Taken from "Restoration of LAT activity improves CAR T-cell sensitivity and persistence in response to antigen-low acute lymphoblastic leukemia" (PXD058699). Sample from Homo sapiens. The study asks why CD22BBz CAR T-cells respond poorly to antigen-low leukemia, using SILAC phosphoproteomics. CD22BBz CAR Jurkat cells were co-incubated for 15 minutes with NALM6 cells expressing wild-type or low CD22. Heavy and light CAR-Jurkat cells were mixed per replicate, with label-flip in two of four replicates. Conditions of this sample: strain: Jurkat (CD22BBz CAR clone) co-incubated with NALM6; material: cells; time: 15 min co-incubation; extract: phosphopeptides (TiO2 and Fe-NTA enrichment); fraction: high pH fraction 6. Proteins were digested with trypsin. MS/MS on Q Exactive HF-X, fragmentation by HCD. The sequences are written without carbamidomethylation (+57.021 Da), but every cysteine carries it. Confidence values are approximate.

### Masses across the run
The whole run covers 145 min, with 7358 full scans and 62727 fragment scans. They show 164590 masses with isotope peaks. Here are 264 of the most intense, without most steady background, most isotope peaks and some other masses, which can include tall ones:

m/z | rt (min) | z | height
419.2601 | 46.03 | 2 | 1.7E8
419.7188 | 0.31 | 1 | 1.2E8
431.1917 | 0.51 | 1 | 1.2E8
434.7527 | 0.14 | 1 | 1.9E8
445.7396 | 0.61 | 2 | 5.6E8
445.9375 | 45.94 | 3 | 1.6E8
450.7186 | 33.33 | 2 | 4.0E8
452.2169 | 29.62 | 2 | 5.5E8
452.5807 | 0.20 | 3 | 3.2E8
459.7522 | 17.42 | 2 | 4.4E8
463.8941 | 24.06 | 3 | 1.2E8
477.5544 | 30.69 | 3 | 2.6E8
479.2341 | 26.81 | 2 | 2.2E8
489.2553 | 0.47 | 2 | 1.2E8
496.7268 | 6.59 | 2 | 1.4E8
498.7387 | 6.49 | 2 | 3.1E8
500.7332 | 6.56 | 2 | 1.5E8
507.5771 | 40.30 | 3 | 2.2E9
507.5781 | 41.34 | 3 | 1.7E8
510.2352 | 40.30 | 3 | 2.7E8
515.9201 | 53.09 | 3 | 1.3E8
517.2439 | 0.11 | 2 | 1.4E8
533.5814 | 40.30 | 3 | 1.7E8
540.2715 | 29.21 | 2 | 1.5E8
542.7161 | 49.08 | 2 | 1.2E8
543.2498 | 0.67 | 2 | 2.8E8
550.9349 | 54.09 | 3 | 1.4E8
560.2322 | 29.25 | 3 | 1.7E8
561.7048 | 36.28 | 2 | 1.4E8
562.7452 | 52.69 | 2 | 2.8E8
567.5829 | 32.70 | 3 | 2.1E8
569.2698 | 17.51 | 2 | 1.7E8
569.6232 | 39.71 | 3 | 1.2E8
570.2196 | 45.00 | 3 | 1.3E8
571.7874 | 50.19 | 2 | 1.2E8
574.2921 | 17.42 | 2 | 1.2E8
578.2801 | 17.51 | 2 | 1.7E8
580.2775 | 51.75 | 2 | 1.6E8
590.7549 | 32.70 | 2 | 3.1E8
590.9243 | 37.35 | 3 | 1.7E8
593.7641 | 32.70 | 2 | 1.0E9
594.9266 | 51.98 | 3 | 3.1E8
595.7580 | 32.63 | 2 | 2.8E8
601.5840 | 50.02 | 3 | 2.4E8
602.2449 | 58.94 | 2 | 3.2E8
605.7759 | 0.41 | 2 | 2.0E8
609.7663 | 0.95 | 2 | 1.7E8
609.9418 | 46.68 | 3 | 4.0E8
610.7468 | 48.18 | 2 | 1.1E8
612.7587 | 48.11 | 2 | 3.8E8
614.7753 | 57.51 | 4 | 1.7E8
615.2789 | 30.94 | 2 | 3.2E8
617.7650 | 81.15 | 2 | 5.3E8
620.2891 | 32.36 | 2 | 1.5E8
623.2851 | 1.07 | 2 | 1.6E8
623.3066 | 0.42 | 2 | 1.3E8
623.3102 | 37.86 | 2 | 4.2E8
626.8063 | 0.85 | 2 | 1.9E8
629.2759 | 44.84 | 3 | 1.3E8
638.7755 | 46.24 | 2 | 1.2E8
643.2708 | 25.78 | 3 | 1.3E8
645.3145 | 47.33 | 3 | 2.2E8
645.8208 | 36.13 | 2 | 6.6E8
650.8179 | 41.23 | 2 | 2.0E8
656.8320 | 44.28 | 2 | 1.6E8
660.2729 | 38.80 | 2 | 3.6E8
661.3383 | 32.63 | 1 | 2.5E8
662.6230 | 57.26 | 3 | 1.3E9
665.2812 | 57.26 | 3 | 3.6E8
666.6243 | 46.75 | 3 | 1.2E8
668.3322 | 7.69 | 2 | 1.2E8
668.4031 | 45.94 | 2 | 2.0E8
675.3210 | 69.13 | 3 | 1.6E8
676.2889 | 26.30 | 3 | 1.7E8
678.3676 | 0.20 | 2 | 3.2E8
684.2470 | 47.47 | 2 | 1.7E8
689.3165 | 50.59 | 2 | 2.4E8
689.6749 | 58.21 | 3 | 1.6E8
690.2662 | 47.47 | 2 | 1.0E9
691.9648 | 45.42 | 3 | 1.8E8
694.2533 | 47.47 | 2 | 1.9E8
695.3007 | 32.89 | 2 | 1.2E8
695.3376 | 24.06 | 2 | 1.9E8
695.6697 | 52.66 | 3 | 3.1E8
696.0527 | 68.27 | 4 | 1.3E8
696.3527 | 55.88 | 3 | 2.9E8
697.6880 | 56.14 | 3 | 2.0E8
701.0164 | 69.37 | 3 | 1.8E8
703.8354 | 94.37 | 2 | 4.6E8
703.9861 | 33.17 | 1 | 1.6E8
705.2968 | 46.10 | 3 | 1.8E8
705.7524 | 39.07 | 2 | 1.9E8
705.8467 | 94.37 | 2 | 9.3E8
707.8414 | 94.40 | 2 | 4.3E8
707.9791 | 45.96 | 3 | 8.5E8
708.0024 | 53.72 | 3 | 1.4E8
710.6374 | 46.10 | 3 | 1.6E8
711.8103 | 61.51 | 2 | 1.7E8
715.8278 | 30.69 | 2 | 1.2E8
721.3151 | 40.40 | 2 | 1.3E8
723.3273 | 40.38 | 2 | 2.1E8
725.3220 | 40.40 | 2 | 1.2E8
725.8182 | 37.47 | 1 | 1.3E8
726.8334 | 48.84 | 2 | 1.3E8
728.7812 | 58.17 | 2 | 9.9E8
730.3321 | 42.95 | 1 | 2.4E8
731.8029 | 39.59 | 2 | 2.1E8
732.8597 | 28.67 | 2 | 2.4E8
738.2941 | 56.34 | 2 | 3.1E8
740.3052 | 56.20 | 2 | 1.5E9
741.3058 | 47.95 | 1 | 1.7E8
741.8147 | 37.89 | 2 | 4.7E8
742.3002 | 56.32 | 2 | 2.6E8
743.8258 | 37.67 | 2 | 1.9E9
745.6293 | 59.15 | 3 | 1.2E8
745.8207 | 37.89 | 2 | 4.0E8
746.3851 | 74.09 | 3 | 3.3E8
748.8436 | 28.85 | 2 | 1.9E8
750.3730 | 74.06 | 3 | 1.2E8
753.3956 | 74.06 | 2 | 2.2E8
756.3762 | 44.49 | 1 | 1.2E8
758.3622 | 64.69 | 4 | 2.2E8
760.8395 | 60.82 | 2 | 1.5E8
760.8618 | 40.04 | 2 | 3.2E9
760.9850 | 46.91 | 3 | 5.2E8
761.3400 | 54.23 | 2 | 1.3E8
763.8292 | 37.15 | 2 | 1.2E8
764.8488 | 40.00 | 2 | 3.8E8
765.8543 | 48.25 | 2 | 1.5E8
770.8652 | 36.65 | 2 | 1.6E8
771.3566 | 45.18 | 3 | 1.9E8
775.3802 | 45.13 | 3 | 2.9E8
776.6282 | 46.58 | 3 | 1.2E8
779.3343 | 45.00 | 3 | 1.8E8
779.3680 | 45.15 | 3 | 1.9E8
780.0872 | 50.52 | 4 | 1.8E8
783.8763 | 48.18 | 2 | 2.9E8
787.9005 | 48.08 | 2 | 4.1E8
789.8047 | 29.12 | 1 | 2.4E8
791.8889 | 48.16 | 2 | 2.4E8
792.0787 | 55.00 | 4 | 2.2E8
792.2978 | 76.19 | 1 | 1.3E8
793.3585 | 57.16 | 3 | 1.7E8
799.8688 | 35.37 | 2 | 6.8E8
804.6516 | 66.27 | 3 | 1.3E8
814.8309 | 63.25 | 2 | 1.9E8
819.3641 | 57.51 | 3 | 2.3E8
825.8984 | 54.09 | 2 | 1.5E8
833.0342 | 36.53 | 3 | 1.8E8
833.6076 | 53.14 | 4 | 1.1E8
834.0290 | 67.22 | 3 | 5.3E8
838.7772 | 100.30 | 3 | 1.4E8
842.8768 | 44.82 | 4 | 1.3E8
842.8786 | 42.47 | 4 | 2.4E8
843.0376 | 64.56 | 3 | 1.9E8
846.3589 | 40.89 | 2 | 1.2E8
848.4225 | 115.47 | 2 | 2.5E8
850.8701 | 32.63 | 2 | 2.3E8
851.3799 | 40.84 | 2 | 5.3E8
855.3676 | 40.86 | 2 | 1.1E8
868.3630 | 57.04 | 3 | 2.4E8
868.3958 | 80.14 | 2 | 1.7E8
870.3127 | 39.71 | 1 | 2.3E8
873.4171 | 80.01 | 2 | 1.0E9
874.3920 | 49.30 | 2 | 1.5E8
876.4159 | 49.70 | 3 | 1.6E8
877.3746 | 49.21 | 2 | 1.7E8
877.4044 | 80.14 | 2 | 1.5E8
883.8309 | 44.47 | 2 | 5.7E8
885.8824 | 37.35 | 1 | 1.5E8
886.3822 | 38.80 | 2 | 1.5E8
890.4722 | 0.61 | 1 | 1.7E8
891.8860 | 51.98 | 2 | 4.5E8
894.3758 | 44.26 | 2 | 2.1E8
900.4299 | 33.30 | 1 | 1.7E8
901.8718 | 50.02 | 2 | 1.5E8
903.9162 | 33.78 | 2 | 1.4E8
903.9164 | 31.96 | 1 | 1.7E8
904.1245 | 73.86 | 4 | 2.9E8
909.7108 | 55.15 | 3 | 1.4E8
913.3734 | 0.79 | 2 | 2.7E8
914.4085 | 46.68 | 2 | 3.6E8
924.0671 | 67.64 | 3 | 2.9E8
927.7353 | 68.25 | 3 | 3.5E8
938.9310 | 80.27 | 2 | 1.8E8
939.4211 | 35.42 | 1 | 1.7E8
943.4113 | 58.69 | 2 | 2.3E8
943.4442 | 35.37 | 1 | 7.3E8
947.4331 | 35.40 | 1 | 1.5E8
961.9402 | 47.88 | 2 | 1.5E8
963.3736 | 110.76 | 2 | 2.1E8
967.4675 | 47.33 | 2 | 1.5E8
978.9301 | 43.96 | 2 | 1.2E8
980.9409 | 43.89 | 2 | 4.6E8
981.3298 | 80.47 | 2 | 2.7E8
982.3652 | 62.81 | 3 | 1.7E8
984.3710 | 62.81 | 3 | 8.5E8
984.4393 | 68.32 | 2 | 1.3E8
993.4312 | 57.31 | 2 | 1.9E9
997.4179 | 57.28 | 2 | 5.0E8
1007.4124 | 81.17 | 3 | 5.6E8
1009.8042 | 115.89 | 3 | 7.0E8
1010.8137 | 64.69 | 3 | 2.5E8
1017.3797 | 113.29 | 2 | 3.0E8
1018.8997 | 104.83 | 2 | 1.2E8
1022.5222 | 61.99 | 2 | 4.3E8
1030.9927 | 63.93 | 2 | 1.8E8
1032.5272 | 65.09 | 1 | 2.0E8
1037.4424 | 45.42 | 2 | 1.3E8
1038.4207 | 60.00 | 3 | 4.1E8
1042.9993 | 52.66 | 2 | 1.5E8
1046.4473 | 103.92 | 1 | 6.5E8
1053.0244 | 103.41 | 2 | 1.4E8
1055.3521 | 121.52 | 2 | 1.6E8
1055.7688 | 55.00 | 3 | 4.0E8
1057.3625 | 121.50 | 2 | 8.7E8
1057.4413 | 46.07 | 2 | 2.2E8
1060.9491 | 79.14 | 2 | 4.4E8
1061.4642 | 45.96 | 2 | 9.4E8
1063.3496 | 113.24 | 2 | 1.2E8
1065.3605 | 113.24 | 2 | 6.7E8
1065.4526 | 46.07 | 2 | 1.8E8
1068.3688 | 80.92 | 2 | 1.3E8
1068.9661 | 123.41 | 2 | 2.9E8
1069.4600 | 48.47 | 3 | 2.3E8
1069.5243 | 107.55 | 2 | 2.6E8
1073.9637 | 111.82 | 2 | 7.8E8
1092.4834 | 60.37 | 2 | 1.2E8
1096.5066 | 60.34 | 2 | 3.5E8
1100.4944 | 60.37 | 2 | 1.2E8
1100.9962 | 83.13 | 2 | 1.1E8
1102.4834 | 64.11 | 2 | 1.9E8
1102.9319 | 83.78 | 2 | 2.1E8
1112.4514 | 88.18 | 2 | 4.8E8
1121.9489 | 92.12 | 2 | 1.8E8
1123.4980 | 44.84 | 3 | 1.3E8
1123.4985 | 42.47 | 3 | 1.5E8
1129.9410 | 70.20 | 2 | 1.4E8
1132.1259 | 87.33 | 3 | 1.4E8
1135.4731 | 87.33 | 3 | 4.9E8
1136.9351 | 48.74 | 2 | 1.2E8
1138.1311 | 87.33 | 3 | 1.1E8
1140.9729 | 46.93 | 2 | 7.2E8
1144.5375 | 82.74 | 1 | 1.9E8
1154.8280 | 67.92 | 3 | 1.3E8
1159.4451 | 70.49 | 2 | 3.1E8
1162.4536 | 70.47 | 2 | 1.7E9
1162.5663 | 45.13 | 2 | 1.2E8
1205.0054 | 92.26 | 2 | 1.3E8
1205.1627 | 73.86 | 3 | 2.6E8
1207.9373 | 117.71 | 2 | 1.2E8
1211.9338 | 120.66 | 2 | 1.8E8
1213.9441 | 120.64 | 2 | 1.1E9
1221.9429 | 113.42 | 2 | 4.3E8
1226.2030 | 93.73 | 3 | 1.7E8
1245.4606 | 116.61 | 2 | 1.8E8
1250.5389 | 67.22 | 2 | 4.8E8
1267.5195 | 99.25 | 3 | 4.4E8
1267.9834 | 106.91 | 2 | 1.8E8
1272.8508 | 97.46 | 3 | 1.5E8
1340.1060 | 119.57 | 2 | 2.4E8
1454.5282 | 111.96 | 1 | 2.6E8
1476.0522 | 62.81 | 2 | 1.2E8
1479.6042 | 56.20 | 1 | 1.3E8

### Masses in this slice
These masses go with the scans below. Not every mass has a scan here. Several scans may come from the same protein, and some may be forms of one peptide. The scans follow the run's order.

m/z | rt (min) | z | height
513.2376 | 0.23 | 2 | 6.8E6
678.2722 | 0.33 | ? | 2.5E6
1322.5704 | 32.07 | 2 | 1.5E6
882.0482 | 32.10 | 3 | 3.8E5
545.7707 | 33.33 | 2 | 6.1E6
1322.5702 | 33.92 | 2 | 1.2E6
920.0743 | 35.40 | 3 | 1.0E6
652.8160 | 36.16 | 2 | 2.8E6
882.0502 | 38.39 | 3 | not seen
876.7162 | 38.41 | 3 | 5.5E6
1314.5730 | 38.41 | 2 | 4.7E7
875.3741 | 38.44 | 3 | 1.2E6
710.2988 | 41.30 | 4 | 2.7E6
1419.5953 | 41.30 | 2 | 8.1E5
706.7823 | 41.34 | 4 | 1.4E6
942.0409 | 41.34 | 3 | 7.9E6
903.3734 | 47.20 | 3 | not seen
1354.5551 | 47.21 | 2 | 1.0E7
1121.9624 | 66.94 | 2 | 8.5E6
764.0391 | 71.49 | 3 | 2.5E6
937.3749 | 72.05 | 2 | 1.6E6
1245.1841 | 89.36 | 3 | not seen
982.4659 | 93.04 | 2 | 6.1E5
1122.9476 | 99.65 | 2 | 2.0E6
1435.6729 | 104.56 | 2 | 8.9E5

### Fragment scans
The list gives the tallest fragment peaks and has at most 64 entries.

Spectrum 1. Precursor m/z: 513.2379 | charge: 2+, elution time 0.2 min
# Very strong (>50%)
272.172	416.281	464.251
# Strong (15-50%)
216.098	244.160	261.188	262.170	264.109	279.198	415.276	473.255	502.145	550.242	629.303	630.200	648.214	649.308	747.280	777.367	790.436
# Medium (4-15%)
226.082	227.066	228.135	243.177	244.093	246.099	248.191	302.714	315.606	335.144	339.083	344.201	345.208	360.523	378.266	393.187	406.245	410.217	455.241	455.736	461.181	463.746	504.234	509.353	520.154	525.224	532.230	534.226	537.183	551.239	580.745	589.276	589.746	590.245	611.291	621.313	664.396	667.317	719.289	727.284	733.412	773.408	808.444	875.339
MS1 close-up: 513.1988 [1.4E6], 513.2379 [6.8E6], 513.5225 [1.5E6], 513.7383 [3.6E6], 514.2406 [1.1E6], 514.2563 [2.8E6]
Leading candidate: HGS(ph)ASQVQK(+4)
Conf.: 98%
Alternatives: none in contention
Peak identities: y2 279.198 | y3 378.266 | y6 664.396 | b5 520.154 | b6 648.214 | b7 747.280 | b8 875.339 | y2-H2O 261.188 | y2-NH3 262.170 | y7-H3PO4 733.412 | y8-H3PO4 790.436 | b3-H3PO4 264.109 | b4-H3PO4 335.144 | b5-H2O 502.145 | b6-H3PO4 550.242 | b6-H2O 630.200 | b6-H2O++ 315.606 | b7-H3PO4 649.308 | b8-H3PO4 777.367 | a7 719.289 | parent-H3PO4++ 464.251 | parent-H2O++ 504.234 | int. SQ 216.098 | int. QV 228.135

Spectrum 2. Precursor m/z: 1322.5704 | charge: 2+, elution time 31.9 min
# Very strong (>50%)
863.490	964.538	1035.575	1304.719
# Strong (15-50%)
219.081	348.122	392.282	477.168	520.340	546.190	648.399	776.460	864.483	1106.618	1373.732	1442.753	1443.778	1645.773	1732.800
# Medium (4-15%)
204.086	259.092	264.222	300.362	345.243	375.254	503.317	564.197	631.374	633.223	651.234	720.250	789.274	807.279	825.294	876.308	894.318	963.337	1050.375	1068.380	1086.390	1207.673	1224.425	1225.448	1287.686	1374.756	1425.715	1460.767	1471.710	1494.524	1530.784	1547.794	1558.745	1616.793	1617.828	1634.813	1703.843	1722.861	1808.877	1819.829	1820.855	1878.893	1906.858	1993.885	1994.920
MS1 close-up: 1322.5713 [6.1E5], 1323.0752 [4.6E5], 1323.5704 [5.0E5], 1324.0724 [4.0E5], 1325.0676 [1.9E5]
Leading candidate: M(ox)AEESSSSSSSSS(ph)PTAATSQQQQLK(+4)
Conf.: 98%
Alternatives: none in contention
Peak identities: y2 264.222 | y3 392.282 | y4 520.340 | y5 648.399 | y6 776.460 | y7 863.490 | y8 964.538 | y9 1035.575 | y10 1106.618 | y12 1304.719 | y13 1471.710 | y14 1558.745 | y15 1645.773 | y16 1732.800 | y17 1819.829 | y18 1906.858 | y19 1993.885 | b2 219.081 | b3 348.122 | b4 477.168 | b5 564.197 | b6 651.234 | b8 825.294 | b11 1086.390 | y3-NH3 375.254 | y4-NH3 503.317 | y5-NH3 631.374 | y12-NH3 1287.686 | y13-H3PO4 1373.732 | y14-H3PO4 1460.767 | y15-H3PO4 1547.794 | y18-H3PO4 1808.877 | b5-H2O 546.190 | b6-H2O 633.223 | b7-H2O 720.250 | b8-H2O 807.279 | b9-H2O 894.318 | b11-H2O 1068.380 | int. EE 259.092

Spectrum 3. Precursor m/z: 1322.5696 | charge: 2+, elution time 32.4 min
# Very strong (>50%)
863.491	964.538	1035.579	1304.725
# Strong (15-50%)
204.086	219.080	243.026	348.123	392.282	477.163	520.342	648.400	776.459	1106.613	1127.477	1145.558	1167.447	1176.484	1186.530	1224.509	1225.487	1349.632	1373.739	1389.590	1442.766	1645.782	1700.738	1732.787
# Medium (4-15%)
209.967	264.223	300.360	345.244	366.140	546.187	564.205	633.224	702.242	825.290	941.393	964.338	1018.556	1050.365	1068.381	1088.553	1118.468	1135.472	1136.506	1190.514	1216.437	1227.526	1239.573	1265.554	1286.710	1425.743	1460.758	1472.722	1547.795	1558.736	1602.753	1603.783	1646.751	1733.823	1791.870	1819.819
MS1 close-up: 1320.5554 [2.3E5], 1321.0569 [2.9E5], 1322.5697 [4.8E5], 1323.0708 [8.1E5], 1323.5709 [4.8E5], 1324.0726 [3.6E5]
Same precursor as scan 2 and at about the same time. Shared peaks include that scan's y8, y9, y10, y12, y14, y15, y16 and y17.
Leading candidate: M(ox)AEESSSSSSSSS(ph)PTAATSQQQQLK(+4)
Conf.: 95%
Alternatives: none in contention
Peak identities: y2 264.223 | y3 392.282 | y4 520.342 | y5 648.400 | y6 776.459 | y7 863.491 | y8 964.538 | y9 1035.579 | y10 1106.613 | y12 1304.725 | y14 1558.736 | y15 1645.782 | y16 1732.787 | y17 1819.819 | b2 219.080 | b3 348.123 | b4 477.163 | b5 564.205 | b8 825.290 | y9-NH3 1018.556 | y12-H2O 1286.710 | y13-H3PO4 1373.739 | y14-H3PO4 1460.758 | y15-H3PO4 1547.795 | b5-H2O 546.187 | b6-H2O 633.224 | b11-H2O 1068.381

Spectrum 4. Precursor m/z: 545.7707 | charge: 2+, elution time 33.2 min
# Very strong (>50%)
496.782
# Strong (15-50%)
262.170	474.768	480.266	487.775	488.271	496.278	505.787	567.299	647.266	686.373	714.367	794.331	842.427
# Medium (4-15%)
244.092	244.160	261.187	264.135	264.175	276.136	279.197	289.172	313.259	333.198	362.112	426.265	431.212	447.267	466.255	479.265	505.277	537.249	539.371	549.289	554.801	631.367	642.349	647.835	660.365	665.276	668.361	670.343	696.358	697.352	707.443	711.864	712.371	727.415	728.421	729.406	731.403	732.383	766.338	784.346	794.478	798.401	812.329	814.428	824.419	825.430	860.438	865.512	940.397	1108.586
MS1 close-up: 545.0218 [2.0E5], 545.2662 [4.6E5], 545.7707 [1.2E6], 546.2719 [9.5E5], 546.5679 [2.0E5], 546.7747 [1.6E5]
Leading candidate: R(+6)TS(ph)FSFQK(+4)
Conf.: 95%
Alternatives: none in contention
Peak identities: y2 279.197 | y3 426.265 | y5 660.365 | b2 264.175 | b5 665.276 | b7 940.397 | y2-H2O 261.187 | y2-NH3 262.170 | y5-H2O 642.349 | b3-H3PO4 333.198 | b4-H3PO4 480.266 | b5-H3PO4 567.299 | b5-H2O 647.266 | b6-H3PO4 714.367 | b6-H2O 794.331 | b7-H3PO4 842.427 | parent-H3PO4++ 496.782 | parent-NH3++ 537.249 | int. FQ 276.136

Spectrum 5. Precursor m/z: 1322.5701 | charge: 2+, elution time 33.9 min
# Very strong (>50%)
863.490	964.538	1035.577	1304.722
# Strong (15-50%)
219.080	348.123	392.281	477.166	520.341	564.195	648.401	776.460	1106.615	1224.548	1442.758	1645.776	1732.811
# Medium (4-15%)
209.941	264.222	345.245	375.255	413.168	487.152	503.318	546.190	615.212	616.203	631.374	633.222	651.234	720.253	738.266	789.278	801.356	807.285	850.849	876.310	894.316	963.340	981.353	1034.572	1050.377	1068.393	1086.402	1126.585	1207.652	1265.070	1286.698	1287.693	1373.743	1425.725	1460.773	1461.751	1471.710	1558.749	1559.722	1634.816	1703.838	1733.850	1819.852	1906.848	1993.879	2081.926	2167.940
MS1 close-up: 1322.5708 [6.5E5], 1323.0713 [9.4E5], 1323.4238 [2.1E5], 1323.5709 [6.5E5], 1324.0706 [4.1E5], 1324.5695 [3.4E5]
Same precursor as scan 2, but 2 min later. The peaks in common include scan 2's y12, y13, y14, y15, y16, y17, y18 and y19.
Leading candidate: M(ox)AEESSSSSSSSS(ph)PTAATSQQQQLK(+4)
Conf.: 98%
Alternatives: none in contention
Peak identities: y2 264.222 | y3 392.281 | y4 520.341 | y5 648.401 | y6 776.460 | y7 863.490 | y8 964.538 | y9 1035.577 | y10 1106.615 | y11 1207.652 | y12 1304.722 | y13 1471.710 | y14 1558.749 | y15 1645.776 | y16 1732.811 | y17 1819.852 | y18 1906.848 | y19 1993.879 | b2 219.080 | b3 348.123 | b4 477.166 | b5 564.195 | b6 651.234 | b7 738.266 | b11 1086.402 | y3-NH3 375.255 | y4-NH3 503.318 | y5-NH3 631.374 | y12-H2O 1286.698 | y12-NH3 1287.693 | y13-H3PO4 1373.743 | y14-H3PO4 1460.773 | y16-H3PO4 1634.816 | b4-CH4SO 413.168 | b5-H2O 546.190 | b6-H2O 633.222 | b7-H2O 720.253 | b8-H2O 807.285 | b9-H2O 894.316 | b10-H2O 981.353 | b11-H2O 1068.393

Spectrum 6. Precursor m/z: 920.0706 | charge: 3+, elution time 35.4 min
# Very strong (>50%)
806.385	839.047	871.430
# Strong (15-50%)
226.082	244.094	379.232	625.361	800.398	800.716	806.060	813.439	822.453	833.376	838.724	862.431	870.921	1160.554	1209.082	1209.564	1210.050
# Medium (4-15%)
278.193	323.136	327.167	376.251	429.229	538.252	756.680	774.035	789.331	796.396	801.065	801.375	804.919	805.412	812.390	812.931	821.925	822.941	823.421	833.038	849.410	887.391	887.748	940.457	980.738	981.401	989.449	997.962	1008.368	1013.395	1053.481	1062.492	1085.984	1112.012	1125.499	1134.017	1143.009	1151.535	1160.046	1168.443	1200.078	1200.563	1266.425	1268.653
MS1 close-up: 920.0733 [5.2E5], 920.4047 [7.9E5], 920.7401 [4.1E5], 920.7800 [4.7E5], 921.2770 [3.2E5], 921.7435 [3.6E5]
Leading candidate: ENPPVEDS(ph)SDEDDK(+4)R(+6)NQGNLYDK(+4)
Conf.: 45%
Alternatives: ENPPVEDSS(ph)DEDDK(+4)R(+6)NQGNLYDK(+4) - 45%
Localization is not certain.
Peak identities for the first candidate: y3 429.229 | y10++ 625.361 | y13++ 804.919 | y14++ 862.431 | y16++ 989.449 | y20++ 1209.564 | y21+++ 839.047 | b2 244.094 | y7-H2O 823.421 | y13-NH3++ 796.396 | y16-H3PO4++ 940.457 | y17-H3PO4++ 997.962 | y18-H3PO4++ 1062.492 | y19-H3PO4++ 1112.012 | y20-H3PO4++ 1160.554 | y21-H3PO4++ 1209.082 | b2-H2O 226.082 | b3-H2O 323.136 | int. PPVED 538.252

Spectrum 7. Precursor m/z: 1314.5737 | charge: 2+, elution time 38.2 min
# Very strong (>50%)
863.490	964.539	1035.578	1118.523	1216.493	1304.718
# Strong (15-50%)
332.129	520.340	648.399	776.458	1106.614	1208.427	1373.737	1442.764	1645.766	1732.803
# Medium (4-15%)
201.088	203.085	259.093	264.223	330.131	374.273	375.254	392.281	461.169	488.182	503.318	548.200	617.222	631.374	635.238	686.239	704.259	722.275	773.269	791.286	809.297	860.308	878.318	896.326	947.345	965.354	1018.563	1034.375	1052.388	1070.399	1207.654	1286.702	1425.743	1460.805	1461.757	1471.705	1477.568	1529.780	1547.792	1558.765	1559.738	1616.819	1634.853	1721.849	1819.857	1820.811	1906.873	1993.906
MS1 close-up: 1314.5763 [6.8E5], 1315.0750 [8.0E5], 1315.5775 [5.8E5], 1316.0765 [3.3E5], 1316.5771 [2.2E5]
Relative to scan 3, the neutral mass is about 15.99 Da lighter. Shared peaks include that scan's y8, y9, y10, y12, y14, y15, y16 and y17. Moved by the same mass: that scan's b2 to 203.085, b3 to 332.129, b4 to 461.169, b5 to 548.200, b8 to 809.297.
Leading candidate: MAEESSSSSSSSS(ph)PTAATSQQQQLK(+4)
Conf.: 98%
Alternatives: none in contention
Peak identities: y2 264.223 | y3 392.281 | y4 520.340 | y5 648.399 | y6 776.458 | y7 863.490 | y8 964.539 | y9 1035.578 | y10 1106.614 | y11 1207.654 | y12 1304.718 | y13 1471.705 | y14 1558.765 | y15 1645.766 | y16 1732.803 | y17 1819.857 | y18 1906.873 | y19 1993.906 | b2 203.085 | b3 332.129 | b4 461.169 | b5 548.200 | b6 635.238 | b7 722.275 | b8 809.297 | b9 896.326 | b11 1070.399 | y3-H2O 374.273 | y3-NH3 375.254 | y4-NH3 503.318 | y5-NH3 631.374 | y9-NH3 1018.563 | y12-H2O 1286.702 | y13-H3PO4 1373.737 | y15-H3PO4 1547.792 | y16-H3PO4 1634.853 | y17-H3PO4 1721.849 | b6-H2O 617.222 | b7-H2O 704.259 | b8-H2O 791.286 | b9-H2O 878.318 | b10-H2O 965.354 | b11-H2O 1052.388 | int. AE 201.088 | int. EE 259.093 | int. AEE 330.131

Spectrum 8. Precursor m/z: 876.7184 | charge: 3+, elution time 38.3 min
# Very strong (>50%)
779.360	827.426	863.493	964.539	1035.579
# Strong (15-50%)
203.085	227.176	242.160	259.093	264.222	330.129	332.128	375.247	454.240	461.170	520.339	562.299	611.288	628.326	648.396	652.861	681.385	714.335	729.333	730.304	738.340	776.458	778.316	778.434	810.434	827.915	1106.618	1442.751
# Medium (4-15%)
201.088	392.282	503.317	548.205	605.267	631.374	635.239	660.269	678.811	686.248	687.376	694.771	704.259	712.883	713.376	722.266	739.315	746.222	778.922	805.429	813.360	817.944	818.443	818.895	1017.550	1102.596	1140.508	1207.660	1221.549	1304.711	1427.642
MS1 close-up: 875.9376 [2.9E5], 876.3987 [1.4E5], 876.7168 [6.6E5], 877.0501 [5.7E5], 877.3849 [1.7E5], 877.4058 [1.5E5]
The same neutral mass as scan 7, at another charge and at about the same time. Shared peaks include that scan's y5, y6, y7, y8, y9, y10, y11 and y12.
Leading candidate: MAEESSSSSSSSS(ph)PTAATSQQQQLK(+4)
Conf.: 65%
Alternatives: MAEESSSSSSSS(ph)SPTAATSQQQQLK(+4) - 5%; MAEESSSSSSS(ph)SSPTAATSQQQQLK(+4) - 5%; MAEESSSSSS(ph)SSSPTAATSQQQQLK(+4) - 5%
Localization is not certain.
Peak identities for the first candidate: y2 264.222 | y3 392.282 | y4 520.339 | y5 648.396 | y6 776.458 | y7 863.493 | y8 964.539 | y9 1035.579 | y10 1106.618 | y11 1207.660 | y12 1304.711 | y12++ 652.861 | b2 203.085 | b3 332.128 | b4 461.170 | b5 548.205 | b6 635.239 | b7 722.266 | y4-NH3 503.317 | y5-NH3 631.374 | y13-H3PO4++ 687.376 | y22-NH3++ 1140.508 | b7-H2O 704.259 | int. AE 201.088 | int. EE 259.093 | int. AEE 330.129

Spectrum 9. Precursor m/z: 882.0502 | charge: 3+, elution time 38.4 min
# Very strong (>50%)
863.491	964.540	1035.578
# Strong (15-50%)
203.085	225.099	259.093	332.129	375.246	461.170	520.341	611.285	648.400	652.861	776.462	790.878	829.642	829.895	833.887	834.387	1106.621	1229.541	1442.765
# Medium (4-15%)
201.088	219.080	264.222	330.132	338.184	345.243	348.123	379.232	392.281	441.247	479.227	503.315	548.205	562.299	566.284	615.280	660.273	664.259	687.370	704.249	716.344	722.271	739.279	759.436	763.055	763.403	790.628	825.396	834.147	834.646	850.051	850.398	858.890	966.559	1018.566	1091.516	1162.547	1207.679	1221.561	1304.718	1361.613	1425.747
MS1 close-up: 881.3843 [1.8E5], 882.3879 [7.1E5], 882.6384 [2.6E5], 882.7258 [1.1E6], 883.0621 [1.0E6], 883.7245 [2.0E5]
Same neutral mass as scan 2, at another charge, but 6 min later. The peaks in common include that scan's y4, y5, y6, y7, y8, y9, y10 and y12.
Leading candidate: M(ox)AEESSSSSSSSS(ph)PTAATSQQQQLK(+4)
Conf.: 55%
Alternatives: M(ox)AEES(ph)SSSSSSSSPTAATSQQQQLK(+4) - 10%; M(ox)AEESS(ph)SSSSSSSPTAATSQQQQLK(+4) - 5%; M(ox)AEESSS(ph)SSSSSSPTAATSQQQQLK(+4) - 5%
Localization is not certain.
Peak identities for the first candidate: y2 264.222 | y3 392.281 | y4 520.341 | y5 648.400 | y6 776.462 | y7 863.491 | y8 964.540 | y9 1035.578 | y10 1106.621 | y12 1304.718 | y12++ 652.861 | b2 219.080 | b3 348.123 | y4-NH3 503.315 | y6-NH3 759.436 | y13-H3PO4++ 687.370 | int. AE 201.088 | int. EE 259.093 | int. AEE 330.132

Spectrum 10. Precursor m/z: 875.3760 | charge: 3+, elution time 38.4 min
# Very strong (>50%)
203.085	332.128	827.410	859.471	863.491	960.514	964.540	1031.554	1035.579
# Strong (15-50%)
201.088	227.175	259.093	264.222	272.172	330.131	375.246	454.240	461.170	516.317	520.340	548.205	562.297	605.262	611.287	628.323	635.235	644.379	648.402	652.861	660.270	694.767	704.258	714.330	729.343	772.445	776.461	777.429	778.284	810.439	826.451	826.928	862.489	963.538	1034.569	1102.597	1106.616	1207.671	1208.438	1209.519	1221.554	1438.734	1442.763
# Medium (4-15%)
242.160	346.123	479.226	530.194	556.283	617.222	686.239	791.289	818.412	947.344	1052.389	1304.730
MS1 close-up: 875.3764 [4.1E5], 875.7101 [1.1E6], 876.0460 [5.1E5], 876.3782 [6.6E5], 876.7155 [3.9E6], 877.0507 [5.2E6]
Compared with scan 7, the neutral mass is about 4.03 Da lighter. The peaks in common include that scan's b2, b3, b4, b5 and b6. Shifted by that mass: scan 7's y4 to 516.317, y5 to 644.379, y6 to 772.445, y7 to 859.471, y8 to 960.514.
Leading candidate: MAEESSSSSSSSS(ph)PTAATSQQQQLK
Conf.: 50%
Alternatives: MAEESSSSSSSS(ph)SPTAATSQQQQLK - 15%; MAEESSSSSS(ph)SSSPTAATSQQQQLK - 10%; MAEESSSSSSS(ph)SSPTAATSQQQQLK - 5%
Localization is not certain.
Peak identities for the first candidate: y4 516.317 | y5 644.379 | y6 772.445 | y7 859.471 | y8 960.514 | y9 1031.554 | y10 1102.597 | b2 203.085 | b3 332.128 | b4 461.170 | b5 548.205 | b6 635.235 | b5-H2O 530.194 | b6-H2O 617.222 | b7-H2O 704.258 | b8-H2O 791.289 | b11-H2O 1052.389 | int. AEE 330.131

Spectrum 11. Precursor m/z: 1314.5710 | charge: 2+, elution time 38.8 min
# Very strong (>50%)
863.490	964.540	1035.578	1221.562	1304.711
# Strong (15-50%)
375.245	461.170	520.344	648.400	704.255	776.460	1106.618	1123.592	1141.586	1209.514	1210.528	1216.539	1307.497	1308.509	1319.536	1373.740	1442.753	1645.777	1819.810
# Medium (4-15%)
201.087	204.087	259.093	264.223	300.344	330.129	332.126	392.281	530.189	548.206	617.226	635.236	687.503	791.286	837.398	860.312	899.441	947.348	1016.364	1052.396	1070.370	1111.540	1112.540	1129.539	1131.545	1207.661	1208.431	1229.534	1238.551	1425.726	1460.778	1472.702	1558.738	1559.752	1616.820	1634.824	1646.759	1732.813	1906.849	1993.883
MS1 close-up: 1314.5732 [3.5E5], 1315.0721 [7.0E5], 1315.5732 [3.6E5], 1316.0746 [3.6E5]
The same precursor as scan 7. Shared peaks include scan 7's y10, y11, y12, y14, y15, y16, y18 and y19.
Leading candidate: MAEESSSSSSSSS(ph)PTAATSQQQQLK(+4)
Conf.: 95%
Alternatives: none in contention
Peak identities: y2 264.223 | y3 392.281 | y4 520.344 | y5 648.400 | y6 776.460 | y7 863.490 | y8 964.540 | y9 1035.578 | y10 1106.618 | y11 1207.661 | y12 1304.711 | y14 1558.738 | y15 1645.777 | y16 1732.813 | y18 1906.849 | y19 1993.883 | b3 332.126 | b4 461.170 | b5 548.206 | b6 635.236 | y13-H3PO4 1373.740 | y14-H3PO4 1460.778 | y16-H3PO4 1634.824 | b5-H2O 530.189 | b6-H2O 617.226 | b7-H2O 704.255 | b8-H2O 791.286 | b11-H2O 1052.396 | int. AE 201.087 | int. EE 259.093 | int. AEE 330.129 | y14 isotope 1559.752

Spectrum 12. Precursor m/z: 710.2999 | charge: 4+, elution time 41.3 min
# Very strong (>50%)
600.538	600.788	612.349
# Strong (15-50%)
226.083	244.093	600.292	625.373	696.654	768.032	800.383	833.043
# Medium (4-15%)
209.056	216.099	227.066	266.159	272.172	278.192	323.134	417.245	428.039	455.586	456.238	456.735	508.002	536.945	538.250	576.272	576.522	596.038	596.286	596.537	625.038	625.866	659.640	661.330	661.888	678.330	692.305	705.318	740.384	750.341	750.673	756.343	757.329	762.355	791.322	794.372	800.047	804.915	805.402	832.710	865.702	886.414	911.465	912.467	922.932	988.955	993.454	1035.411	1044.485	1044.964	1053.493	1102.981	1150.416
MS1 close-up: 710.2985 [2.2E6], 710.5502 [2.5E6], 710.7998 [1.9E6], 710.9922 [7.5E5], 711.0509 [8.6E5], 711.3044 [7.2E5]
Leading candidate: ENPPVEDS(ph)S(ph)DEDDK(+4)R(+6)NQGNLYDK(+4)
Conf.: 60%
Alternatives: none in contention
Peak identities: y10++ 625.373 | y10+++ 417.245 | y11+++ 455.586 | y12++ 740.384 | y13++ 804.915 | y13+++ 536.945 | y21+++ 865.702 | b2 244.093 | b2-H2O 226.083 | b2-NH3 227.066 | b3-H2O 323.134 | a2 216.099

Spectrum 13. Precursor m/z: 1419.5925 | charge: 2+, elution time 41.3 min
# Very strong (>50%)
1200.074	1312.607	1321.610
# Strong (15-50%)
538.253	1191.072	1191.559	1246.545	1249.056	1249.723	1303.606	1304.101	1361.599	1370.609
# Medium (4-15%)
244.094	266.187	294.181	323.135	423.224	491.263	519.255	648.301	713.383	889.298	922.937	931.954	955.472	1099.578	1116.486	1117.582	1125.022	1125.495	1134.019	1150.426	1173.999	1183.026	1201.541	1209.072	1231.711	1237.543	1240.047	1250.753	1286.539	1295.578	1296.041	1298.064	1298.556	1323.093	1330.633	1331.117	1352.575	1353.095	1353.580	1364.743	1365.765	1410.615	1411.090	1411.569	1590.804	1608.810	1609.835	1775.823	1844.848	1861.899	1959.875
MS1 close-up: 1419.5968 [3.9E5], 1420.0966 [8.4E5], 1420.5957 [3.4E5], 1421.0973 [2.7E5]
Leading candidate: ENPPVEDS(ph)S(ph)DEDDK(+4)R(+6)NQGNLYDK(+4)
Conf.: 90%
Alternatives: none in contention
Peak identities: y6 713.383 | y8 955.472 | y9 1117.582 | y10 1249.723 | y11 1364.743 | y13 1608.810 | y21++ 1298.064 | b2 244.094 | y9-H2O 1099.578 | y10-H2O 1231.711 | y13-H2O 1590.804 | y16-H3PO4 1959.875 | y21-H3PO4++ 1249.056 | b3-H2O 323.135 | b5-H2O 519.255 | b6-H2O 648.301 | parent-H3PO4++ 1370.609 | parent-NH3++ 1411.090 | y21++ isotope 1298.556

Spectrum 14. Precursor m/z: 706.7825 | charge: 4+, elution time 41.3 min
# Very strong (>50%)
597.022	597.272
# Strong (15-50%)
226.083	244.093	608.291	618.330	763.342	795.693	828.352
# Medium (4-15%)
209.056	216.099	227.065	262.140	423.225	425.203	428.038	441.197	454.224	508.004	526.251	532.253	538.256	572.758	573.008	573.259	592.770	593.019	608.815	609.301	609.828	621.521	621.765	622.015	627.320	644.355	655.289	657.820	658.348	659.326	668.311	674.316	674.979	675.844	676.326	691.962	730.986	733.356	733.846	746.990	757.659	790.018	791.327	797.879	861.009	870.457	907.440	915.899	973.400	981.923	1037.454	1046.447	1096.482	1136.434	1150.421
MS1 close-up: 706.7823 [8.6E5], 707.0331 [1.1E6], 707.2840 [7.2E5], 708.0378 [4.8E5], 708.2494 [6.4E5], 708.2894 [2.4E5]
Leading candidate: ENPPVEDS(ph)S(ph)DEDDKRNQGNLYDK
Conf.: 90%
Alternatives: none in contention
Peak identities: y2 262.140 | y3 425.203 | y10++ 618.330 | y11++ 675.844 | y12++ 733.356 | y13++ 797.879 | y13+++ 532.253 | y21+++ 861.009 | b2 244.093 | y16-H3PO4++ 973.400 | b2-H2O 226.083 | b2-NH3 227.065 | a2 216.099

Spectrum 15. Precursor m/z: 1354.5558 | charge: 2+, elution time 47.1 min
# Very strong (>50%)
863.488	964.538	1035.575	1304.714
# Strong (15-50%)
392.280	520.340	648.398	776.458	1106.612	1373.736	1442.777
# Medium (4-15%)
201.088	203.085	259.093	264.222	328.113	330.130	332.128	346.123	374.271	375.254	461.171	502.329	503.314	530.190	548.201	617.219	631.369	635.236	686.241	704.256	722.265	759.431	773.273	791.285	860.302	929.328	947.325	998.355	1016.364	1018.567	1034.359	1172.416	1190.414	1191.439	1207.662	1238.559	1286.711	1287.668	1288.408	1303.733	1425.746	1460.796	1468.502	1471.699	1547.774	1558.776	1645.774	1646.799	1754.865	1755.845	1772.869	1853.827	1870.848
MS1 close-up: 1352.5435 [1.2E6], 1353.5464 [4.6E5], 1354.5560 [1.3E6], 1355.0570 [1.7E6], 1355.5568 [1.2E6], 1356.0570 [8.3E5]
Leading candidate: MAEESSSS(ph)SSSSS(ph)PTAATSQQQQLK(+4)
Conf.: 40%
Alternatives: MAEESSSSS(ph)SSSS(ph)PTAATSQQQQLK(+4) - 25%; MAEESSSSSS(ph)SSS(ph)PTAATSQQQQLK(+4) - 20%; MAEESSS(ph)SSSSSS(ph)PTAATSQQQQLK(+4) - 5%
Localization is not certain.
Peak identities for the first candidate: y2 264.222 | y3 392.280 | y4 520.340 | y5 648.398 | y6 776.458 | y7 863.488 | y8 964.538 | y9 1035.575 | y10 1106.612 | y11 1207.662 | y12 1304.714 | y13 1471.699 | y15 1645.774 | b2 203.085 | b3 332.128 | b4 461.171 | b5 548.201 | b6 635.236 | b7 722.265 | y3-H2O 374.271 | y3-NH3 375.254 | y4-H2O 502.329 | y4-NH3 503.314 | y5-NH3 631.369 | y6-NH3 759.431 | y12-H2O 1286.711 | y13-H3PO4 1373.736 | b5-H2O 530.190 | b6-H2O 617.219 | b7-H2O 704.256 | b8-H3PO4 791.285 | int. AE 201.088 | int. EE 259.093 | int. EES-H2O 328.113 | int. AEE 330.130 | int. EES 346.123

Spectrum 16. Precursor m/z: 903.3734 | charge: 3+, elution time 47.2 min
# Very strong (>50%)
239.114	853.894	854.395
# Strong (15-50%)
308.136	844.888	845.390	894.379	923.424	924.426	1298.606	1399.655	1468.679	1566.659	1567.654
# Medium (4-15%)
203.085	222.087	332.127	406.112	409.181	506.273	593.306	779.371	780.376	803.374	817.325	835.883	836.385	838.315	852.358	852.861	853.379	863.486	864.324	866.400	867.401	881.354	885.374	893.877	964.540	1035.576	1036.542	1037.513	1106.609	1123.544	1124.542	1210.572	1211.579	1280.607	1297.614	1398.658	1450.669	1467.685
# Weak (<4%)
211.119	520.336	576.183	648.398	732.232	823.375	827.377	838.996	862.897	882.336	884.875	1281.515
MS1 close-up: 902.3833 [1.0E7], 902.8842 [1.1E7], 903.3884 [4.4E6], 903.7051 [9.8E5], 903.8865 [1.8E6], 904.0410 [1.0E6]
Leading candidate: MAEES(ph)SSSSSSSS(ph)PTAATSQQQQLK(+4)
Conf.: 10%
Alternatives: MAEESS(ph)SSSSSSS(ph)PTAATSQQQQLK(+4) - 10%; MAEESSSSSSSS(ph)S(ph)PTAATSQQQQLK(+4) - 5%; MAEESSS(ph)SSSSSS(ph)PTAATSQQQQLK(+4) - 5%
Localization is not certain.
Peak identities for the first candidate: y4 520.336 | y5 648.398 | y7 863.486 | y8 964.540 | y9 1035.576 | y10 1106.609 | y15++ 823.375 | b2 203.085 | b3 332.127

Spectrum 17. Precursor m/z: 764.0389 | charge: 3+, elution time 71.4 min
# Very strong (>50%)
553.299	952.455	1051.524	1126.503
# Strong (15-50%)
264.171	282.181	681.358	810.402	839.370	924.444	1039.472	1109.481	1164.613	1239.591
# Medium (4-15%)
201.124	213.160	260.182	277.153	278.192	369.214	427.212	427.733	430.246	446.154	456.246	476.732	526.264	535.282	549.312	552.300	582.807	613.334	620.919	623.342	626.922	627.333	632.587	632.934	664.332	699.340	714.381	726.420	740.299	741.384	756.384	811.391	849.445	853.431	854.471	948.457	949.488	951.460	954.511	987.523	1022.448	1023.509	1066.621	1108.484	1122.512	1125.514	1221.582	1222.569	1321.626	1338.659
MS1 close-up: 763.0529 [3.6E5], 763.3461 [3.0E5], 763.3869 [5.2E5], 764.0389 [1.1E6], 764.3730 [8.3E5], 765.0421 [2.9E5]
Leading candidate: unknown

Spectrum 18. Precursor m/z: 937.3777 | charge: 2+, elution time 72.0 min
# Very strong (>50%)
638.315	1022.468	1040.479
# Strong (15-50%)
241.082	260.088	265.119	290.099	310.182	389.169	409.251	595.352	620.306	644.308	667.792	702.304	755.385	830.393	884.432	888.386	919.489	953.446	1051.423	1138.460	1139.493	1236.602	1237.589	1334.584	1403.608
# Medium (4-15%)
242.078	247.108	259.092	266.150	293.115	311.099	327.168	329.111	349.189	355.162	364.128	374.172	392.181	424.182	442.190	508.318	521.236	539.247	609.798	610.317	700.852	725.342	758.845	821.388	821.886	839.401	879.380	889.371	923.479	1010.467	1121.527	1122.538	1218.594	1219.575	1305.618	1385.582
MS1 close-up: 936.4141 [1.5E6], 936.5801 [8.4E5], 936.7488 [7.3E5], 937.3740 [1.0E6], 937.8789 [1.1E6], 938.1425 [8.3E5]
Leading candidate: DGSIS(ph)PVSS(ph)ECSVVER(+6)
Conf.: 99%
Alternatives: none in contention
Peak identities: y2 310.182 | y3 409.251 | y4 508.318 | y5 595.352 | y6 755.385 | y7 884.432 | y8 1051.423 | y9 1138.460 | y11 1334.584 | y11++ 667.792 | b3 260.088 | y8-H3PO4 953.446 | y9-H3PO4 1040.479 | y11-H3PO4 1236.602 | y12-H3PO4 1403.608 | y12-H3PO4++ 702.304 | y13-H3PO4++ 758.845 | b3-H2O 242.078 | b4-H2O 355.162 | b5-H3PO4 442.190 | b6-H3PO4 539.247 | b7-H3PO4 638.315 | b8-H3PO4 725.342 | parent-H3PO4++ 888.386 | int. S(ph)PV 364.128

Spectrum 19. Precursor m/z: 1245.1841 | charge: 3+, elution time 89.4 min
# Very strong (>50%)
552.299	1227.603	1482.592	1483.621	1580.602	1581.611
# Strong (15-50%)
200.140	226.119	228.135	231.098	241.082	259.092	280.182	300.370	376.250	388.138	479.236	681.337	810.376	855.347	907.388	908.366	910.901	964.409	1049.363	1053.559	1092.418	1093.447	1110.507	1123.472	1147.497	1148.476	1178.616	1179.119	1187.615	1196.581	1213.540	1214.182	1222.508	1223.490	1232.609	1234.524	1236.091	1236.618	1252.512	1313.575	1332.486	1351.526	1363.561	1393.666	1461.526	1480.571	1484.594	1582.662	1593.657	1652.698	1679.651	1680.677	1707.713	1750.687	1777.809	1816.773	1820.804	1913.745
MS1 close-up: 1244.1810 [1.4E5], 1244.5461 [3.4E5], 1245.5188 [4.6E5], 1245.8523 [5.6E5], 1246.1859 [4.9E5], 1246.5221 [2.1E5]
Leading candidate: GEK(+4)EEEEEEEEEINIYAVTEEES(ph)DEEGSQEK(+4)
Conf.: 99%
Alternatives: none in contention
Peak identities: y2 280.182 | y5 552.299 | y6 681.337 | y7 810.376 | y9 1092.418 | y13 1580.602 | y14 1679.651 | y15 1750.687 | y16 1913.745 | b8 964.409 | b9 1093.447 | b10 1222.508 | b11 1351.526 | b12 1480.571 | b13 1593.657 | b14 1707.713 | b15 1820.804 | b15++ 910.901 | y8-H2O 907.388 | y8-NH3 908.366 | y10-H3PO4 1123.472 | y11-H3PO4 1252.512 | y11-H2O 1332.486 | y12-H2O 1461.526 | y13-H3PO4 1482.592 | y15-H3PO4 1652.698 | int. IN-CO 200.140 | int. IN 228.135 | int. TE 231.098 | int. EE-H2O 241.082 | int. EE 259.092 | int. EEE 388.138 | y13 isotope 1581.611

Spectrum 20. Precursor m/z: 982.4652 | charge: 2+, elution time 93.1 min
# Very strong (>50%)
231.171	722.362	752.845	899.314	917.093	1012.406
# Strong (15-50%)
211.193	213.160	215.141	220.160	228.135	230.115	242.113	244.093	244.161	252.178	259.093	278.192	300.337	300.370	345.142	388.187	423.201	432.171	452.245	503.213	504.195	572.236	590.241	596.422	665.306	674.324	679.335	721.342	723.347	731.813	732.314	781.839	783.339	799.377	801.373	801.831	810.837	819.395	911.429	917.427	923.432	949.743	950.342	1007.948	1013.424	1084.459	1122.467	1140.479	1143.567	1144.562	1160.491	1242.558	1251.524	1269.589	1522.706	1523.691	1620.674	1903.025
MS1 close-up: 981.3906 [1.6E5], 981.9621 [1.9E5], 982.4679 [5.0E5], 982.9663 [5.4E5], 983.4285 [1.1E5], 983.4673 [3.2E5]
Leading candidate: ASTQDSK(+4)PPGTS(ph)SYEIVI
Conf.: 25%
Alternatives: ASTQDSK(+4)PPGT(ph)SSYEIVI - 25%; ASTQDSK(+4)PPGTSS(ph)YEIVI - 25%; ASTQDSK(+4)PPGTSSY(ph)EIVI - 10%
Localization is not certain.
Peak identities for the first candidate: y2 231.171 | y11 1242.558 | b4 388.187 | b5 503.213 | b6 590.241 | b7 722.362 | b15 1620.674 | b15++ 810.837 | y2-H2O 213.160 | y12-NH3++ 679.335 | b3-H2O 242.113 | b6-H2O 572.236 | b12-H3PO4 1143.567 | b15-H3PO4 1522.706 | b15-H2O++ 801.831 | int. TQD 345.142 | int. STQD 432.171 | b12-H3PO4 isotope 1144.562

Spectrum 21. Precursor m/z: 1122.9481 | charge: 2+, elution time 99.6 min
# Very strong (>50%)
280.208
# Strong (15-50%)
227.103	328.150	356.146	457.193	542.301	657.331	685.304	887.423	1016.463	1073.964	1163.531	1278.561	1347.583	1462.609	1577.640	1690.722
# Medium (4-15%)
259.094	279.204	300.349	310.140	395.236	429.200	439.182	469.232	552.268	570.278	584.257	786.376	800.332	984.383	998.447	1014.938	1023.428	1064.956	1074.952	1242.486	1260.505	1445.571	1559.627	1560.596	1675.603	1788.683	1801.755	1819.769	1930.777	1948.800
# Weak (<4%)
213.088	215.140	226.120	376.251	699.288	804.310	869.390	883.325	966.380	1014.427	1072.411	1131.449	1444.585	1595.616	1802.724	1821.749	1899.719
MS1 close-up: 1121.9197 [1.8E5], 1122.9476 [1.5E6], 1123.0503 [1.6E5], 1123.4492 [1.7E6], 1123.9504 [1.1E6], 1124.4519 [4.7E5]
Leading candidate: TPEELDDS(ph)DFETEDFDVR(+6)
Conf.: 99%
Alternatives: none in contention
Peak identities: y2 280.208 | y3 395.236 | y4 542.301 | y5 657.331 | y6 786.376 | y7 887.423 | y8 1016.463 | y9 1163.531 | y10 1278.561 | y11 1445.571 | y12 1560.596 | y13 1675.603 | y14 1788.683 | y17++ 1072.411 | b3 328.150 | b4 457.193 | b5 570.278 | b6 685.304 | b7 800.332 | y8-H2O 998.447 | y11-H3PO4 1347.583 | y12-H3PO4 1462.609 | y13-H3PO4 1577.640 | y14-H3PO4 1690.722 | y15-H3PO4 1819.769 | y15-H2O 1899.719 | y16-H3PO4 1948.800 | y17-H3PO4++ 1023.428 | b3-H2O 310.140 | b4-H2O 439.182 | b5-H2O 552.268 | b9-H3PO4 984.383 | b10-H3PO4 1131.449 | a4 429.200 | parent-H3PO4++ 1073.964 | int. PE 227.103 | int. EE 259.094 | int. PEE 356.146 | int. PEEL 469.232 | int. PEELD 584.257 | int. PEELDD 699.288

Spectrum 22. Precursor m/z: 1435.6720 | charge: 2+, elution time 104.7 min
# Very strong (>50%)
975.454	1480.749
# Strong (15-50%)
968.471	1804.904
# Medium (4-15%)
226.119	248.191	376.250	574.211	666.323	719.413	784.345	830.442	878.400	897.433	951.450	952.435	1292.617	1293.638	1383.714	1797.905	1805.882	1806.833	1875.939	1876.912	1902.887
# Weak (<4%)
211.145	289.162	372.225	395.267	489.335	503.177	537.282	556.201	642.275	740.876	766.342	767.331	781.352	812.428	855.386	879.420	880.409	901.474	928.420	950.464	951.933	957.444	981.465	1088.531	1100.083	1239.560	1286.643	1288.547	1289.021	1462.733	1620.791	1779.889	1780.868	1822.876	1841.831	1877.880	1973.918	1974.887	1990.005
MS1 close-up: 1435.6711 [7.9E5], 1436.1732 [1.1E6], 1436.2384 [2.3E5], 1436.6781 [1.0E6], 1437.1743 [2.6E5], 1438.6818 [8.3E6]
Leading candidate: AGSNEDPILAPSGT(ph)PPPTIPPDETFGGR
Conf.: 75%
Alternatives: AGSNEDPILAPS(ph)GTPPPTIPPDETFGGR - 25%
Localization is not certain.
Peak identities for the first candidate: y3 289.162 | y5 537.282 | y6 666.323 | y7 781.352 | y8 878.400 | y9 975.454 | y10 1088.531 | y12 1286.643 | y14 1480.749 | y14++ 740.876 | y18 1902.887 | y18++ 951.933 | y19 1973.918 | b6 574.211 | b8 784.345 | b9 897.433 | b10 968.471 | y9-H2O 957.444 | y14-H2O 1462.733 | y16-H3PO4 1620.791 | y18-H3PO4 1804.904 | y19-H3PO4 1875.939 | y22-H3PO4++ 1100.083 | b6-H2O 556.201 | b8-H2O 766.342 | b8-NH3 767.331 | b9-H2O 879.420 | b9-NH3 880.409 | b10-H2O 950.464 | b10-NH3 951.450 | b14-H3PO4 1292.617 | b19-H3PO4 1797.905 | b19-H2O 1877.880 | int. PI 211.145 | int. PILA 395.267 | y18++ isotope 952.435

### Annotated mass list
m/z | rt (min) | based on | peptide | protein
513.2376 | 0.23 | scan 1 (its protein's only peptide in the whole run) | HGS(ph)ASQVQK(+4) | NF1 (rests on one peptide)
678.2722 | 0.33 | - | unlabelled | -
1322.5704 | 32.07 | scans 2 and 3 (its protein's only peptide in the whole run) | M(ox)AEESSSSSSSSS(ph)PTAATSQQQQLK(+4) | CUL4B (rests on one peptide)
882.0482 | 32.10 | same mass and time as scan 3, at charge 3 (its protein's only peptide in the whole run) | M(ox)AEESSSSSSSSS(ph)PTAATSQQQQLK(+4) | CUL4B (rests on one peptide)
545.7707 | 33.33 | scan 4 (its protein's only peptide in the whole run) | R(+6)TS(ph)FSFQK(+4) | MAPKAP1 (rests on one peptide)
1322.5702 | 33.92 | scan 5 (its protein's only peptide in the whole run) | M(ox)AEESSSSSSSSS(ph)PTAATSQQQQLK(+4) | CUL4B (rests on one peptide)
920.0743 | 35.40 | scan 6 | ENPPVEDS(ph)SDEDDK(+4)R(+6)NQGNLYDK(+4) (site uncertain) | STT3B
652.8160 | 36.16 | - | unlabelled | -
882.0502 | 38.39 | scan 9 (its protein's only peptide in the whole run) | M(ox)AEESSSSSSSSS(ph)PTAATSQQQQLK(+4) (uncertain) | CUL4B, if the peptide is right (rests on one peptide)
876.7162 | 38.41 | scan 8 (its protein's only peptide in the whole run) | MAEESSSSSSSSS(ph)PTAATSQQQQLK(+4) (site uncertain) | CUL4B (rests on one peptide)
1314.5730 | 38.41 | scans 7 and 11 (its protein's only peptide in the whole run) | MAEESSSSSSSSS(ph)PTAATSQQQQLK(+4) | CUL4B (rests on one peptide)
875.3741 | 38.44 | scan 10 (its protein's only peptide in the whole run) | MAEESSSSSSSSS(ph)PTAATSQQQQLK (uncertain) | CUL4B, if the peptide is right (rests on one peptide)
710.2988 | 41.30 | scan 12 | ENPPVEDS(ph)S(ph)DEDDK(+4)R(+6)NQGNLYDK(+4) (uncertain) | STT3B, if the peptide is right
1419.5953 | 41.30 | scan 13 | ENPPVEDS(ph)S(ph)DEDDK(+4)R(+6)NQGNLYDK(+4) | STT3B
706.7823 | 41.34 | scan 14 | ENPPVEDS(ph)S(ph)DEDDKRNQGNLYDK | STT3B
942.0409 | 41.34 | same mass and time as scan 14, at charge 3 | ENPPVEDS(ph)S(ph)DEDDKRNQGNLYDK | STT3B
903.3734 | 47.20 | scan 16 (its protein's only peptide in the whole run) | MAEES(ph)SSSSSSSS(ph)PTAATSQQQQLK(+4) (only a guess) | CUL4B, if the peptide is right (rests on one peptide)
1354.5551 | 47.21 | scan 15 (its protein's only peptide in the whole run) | MAEESSSS(ph)SSSSS(ph)PTAATSQQQQLK(+4) (site uncertain) | CUL4B (rests on one peptide)
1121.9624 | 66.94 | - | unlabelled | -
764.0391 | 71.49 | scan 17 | unlabelled | -
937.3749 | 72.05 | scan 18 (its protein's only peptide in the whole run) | DGSIS(ph)PVSS(ph)ECSVVER(+6) | ZBTB44 (rests on one peptide)
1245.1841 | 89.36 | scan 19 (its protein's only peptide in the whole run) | GEK(+4)EEEEEEEEEINIYAVTEEES(ph)DEEGSQEK(+4) | ISY1 (rests on one peptide)
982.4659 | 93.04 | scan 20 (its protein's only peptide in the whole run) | ASTQDSK(+4)PPGTS(ph)SYEIVI (site uncertain) | CD84 (rests on one peptide)
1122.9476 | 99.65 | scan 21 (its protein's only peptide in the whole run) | TPEELDDS(ph)DFETEDFDVR(+6) | CTNNA1 (rests on one peptide)
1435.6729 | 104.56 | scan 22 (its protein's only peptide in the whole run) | AGSNEDPILAPSGT(ph)PPPTIPPDETFGGR (site uncertain) | PELP1 (rests on one peptide)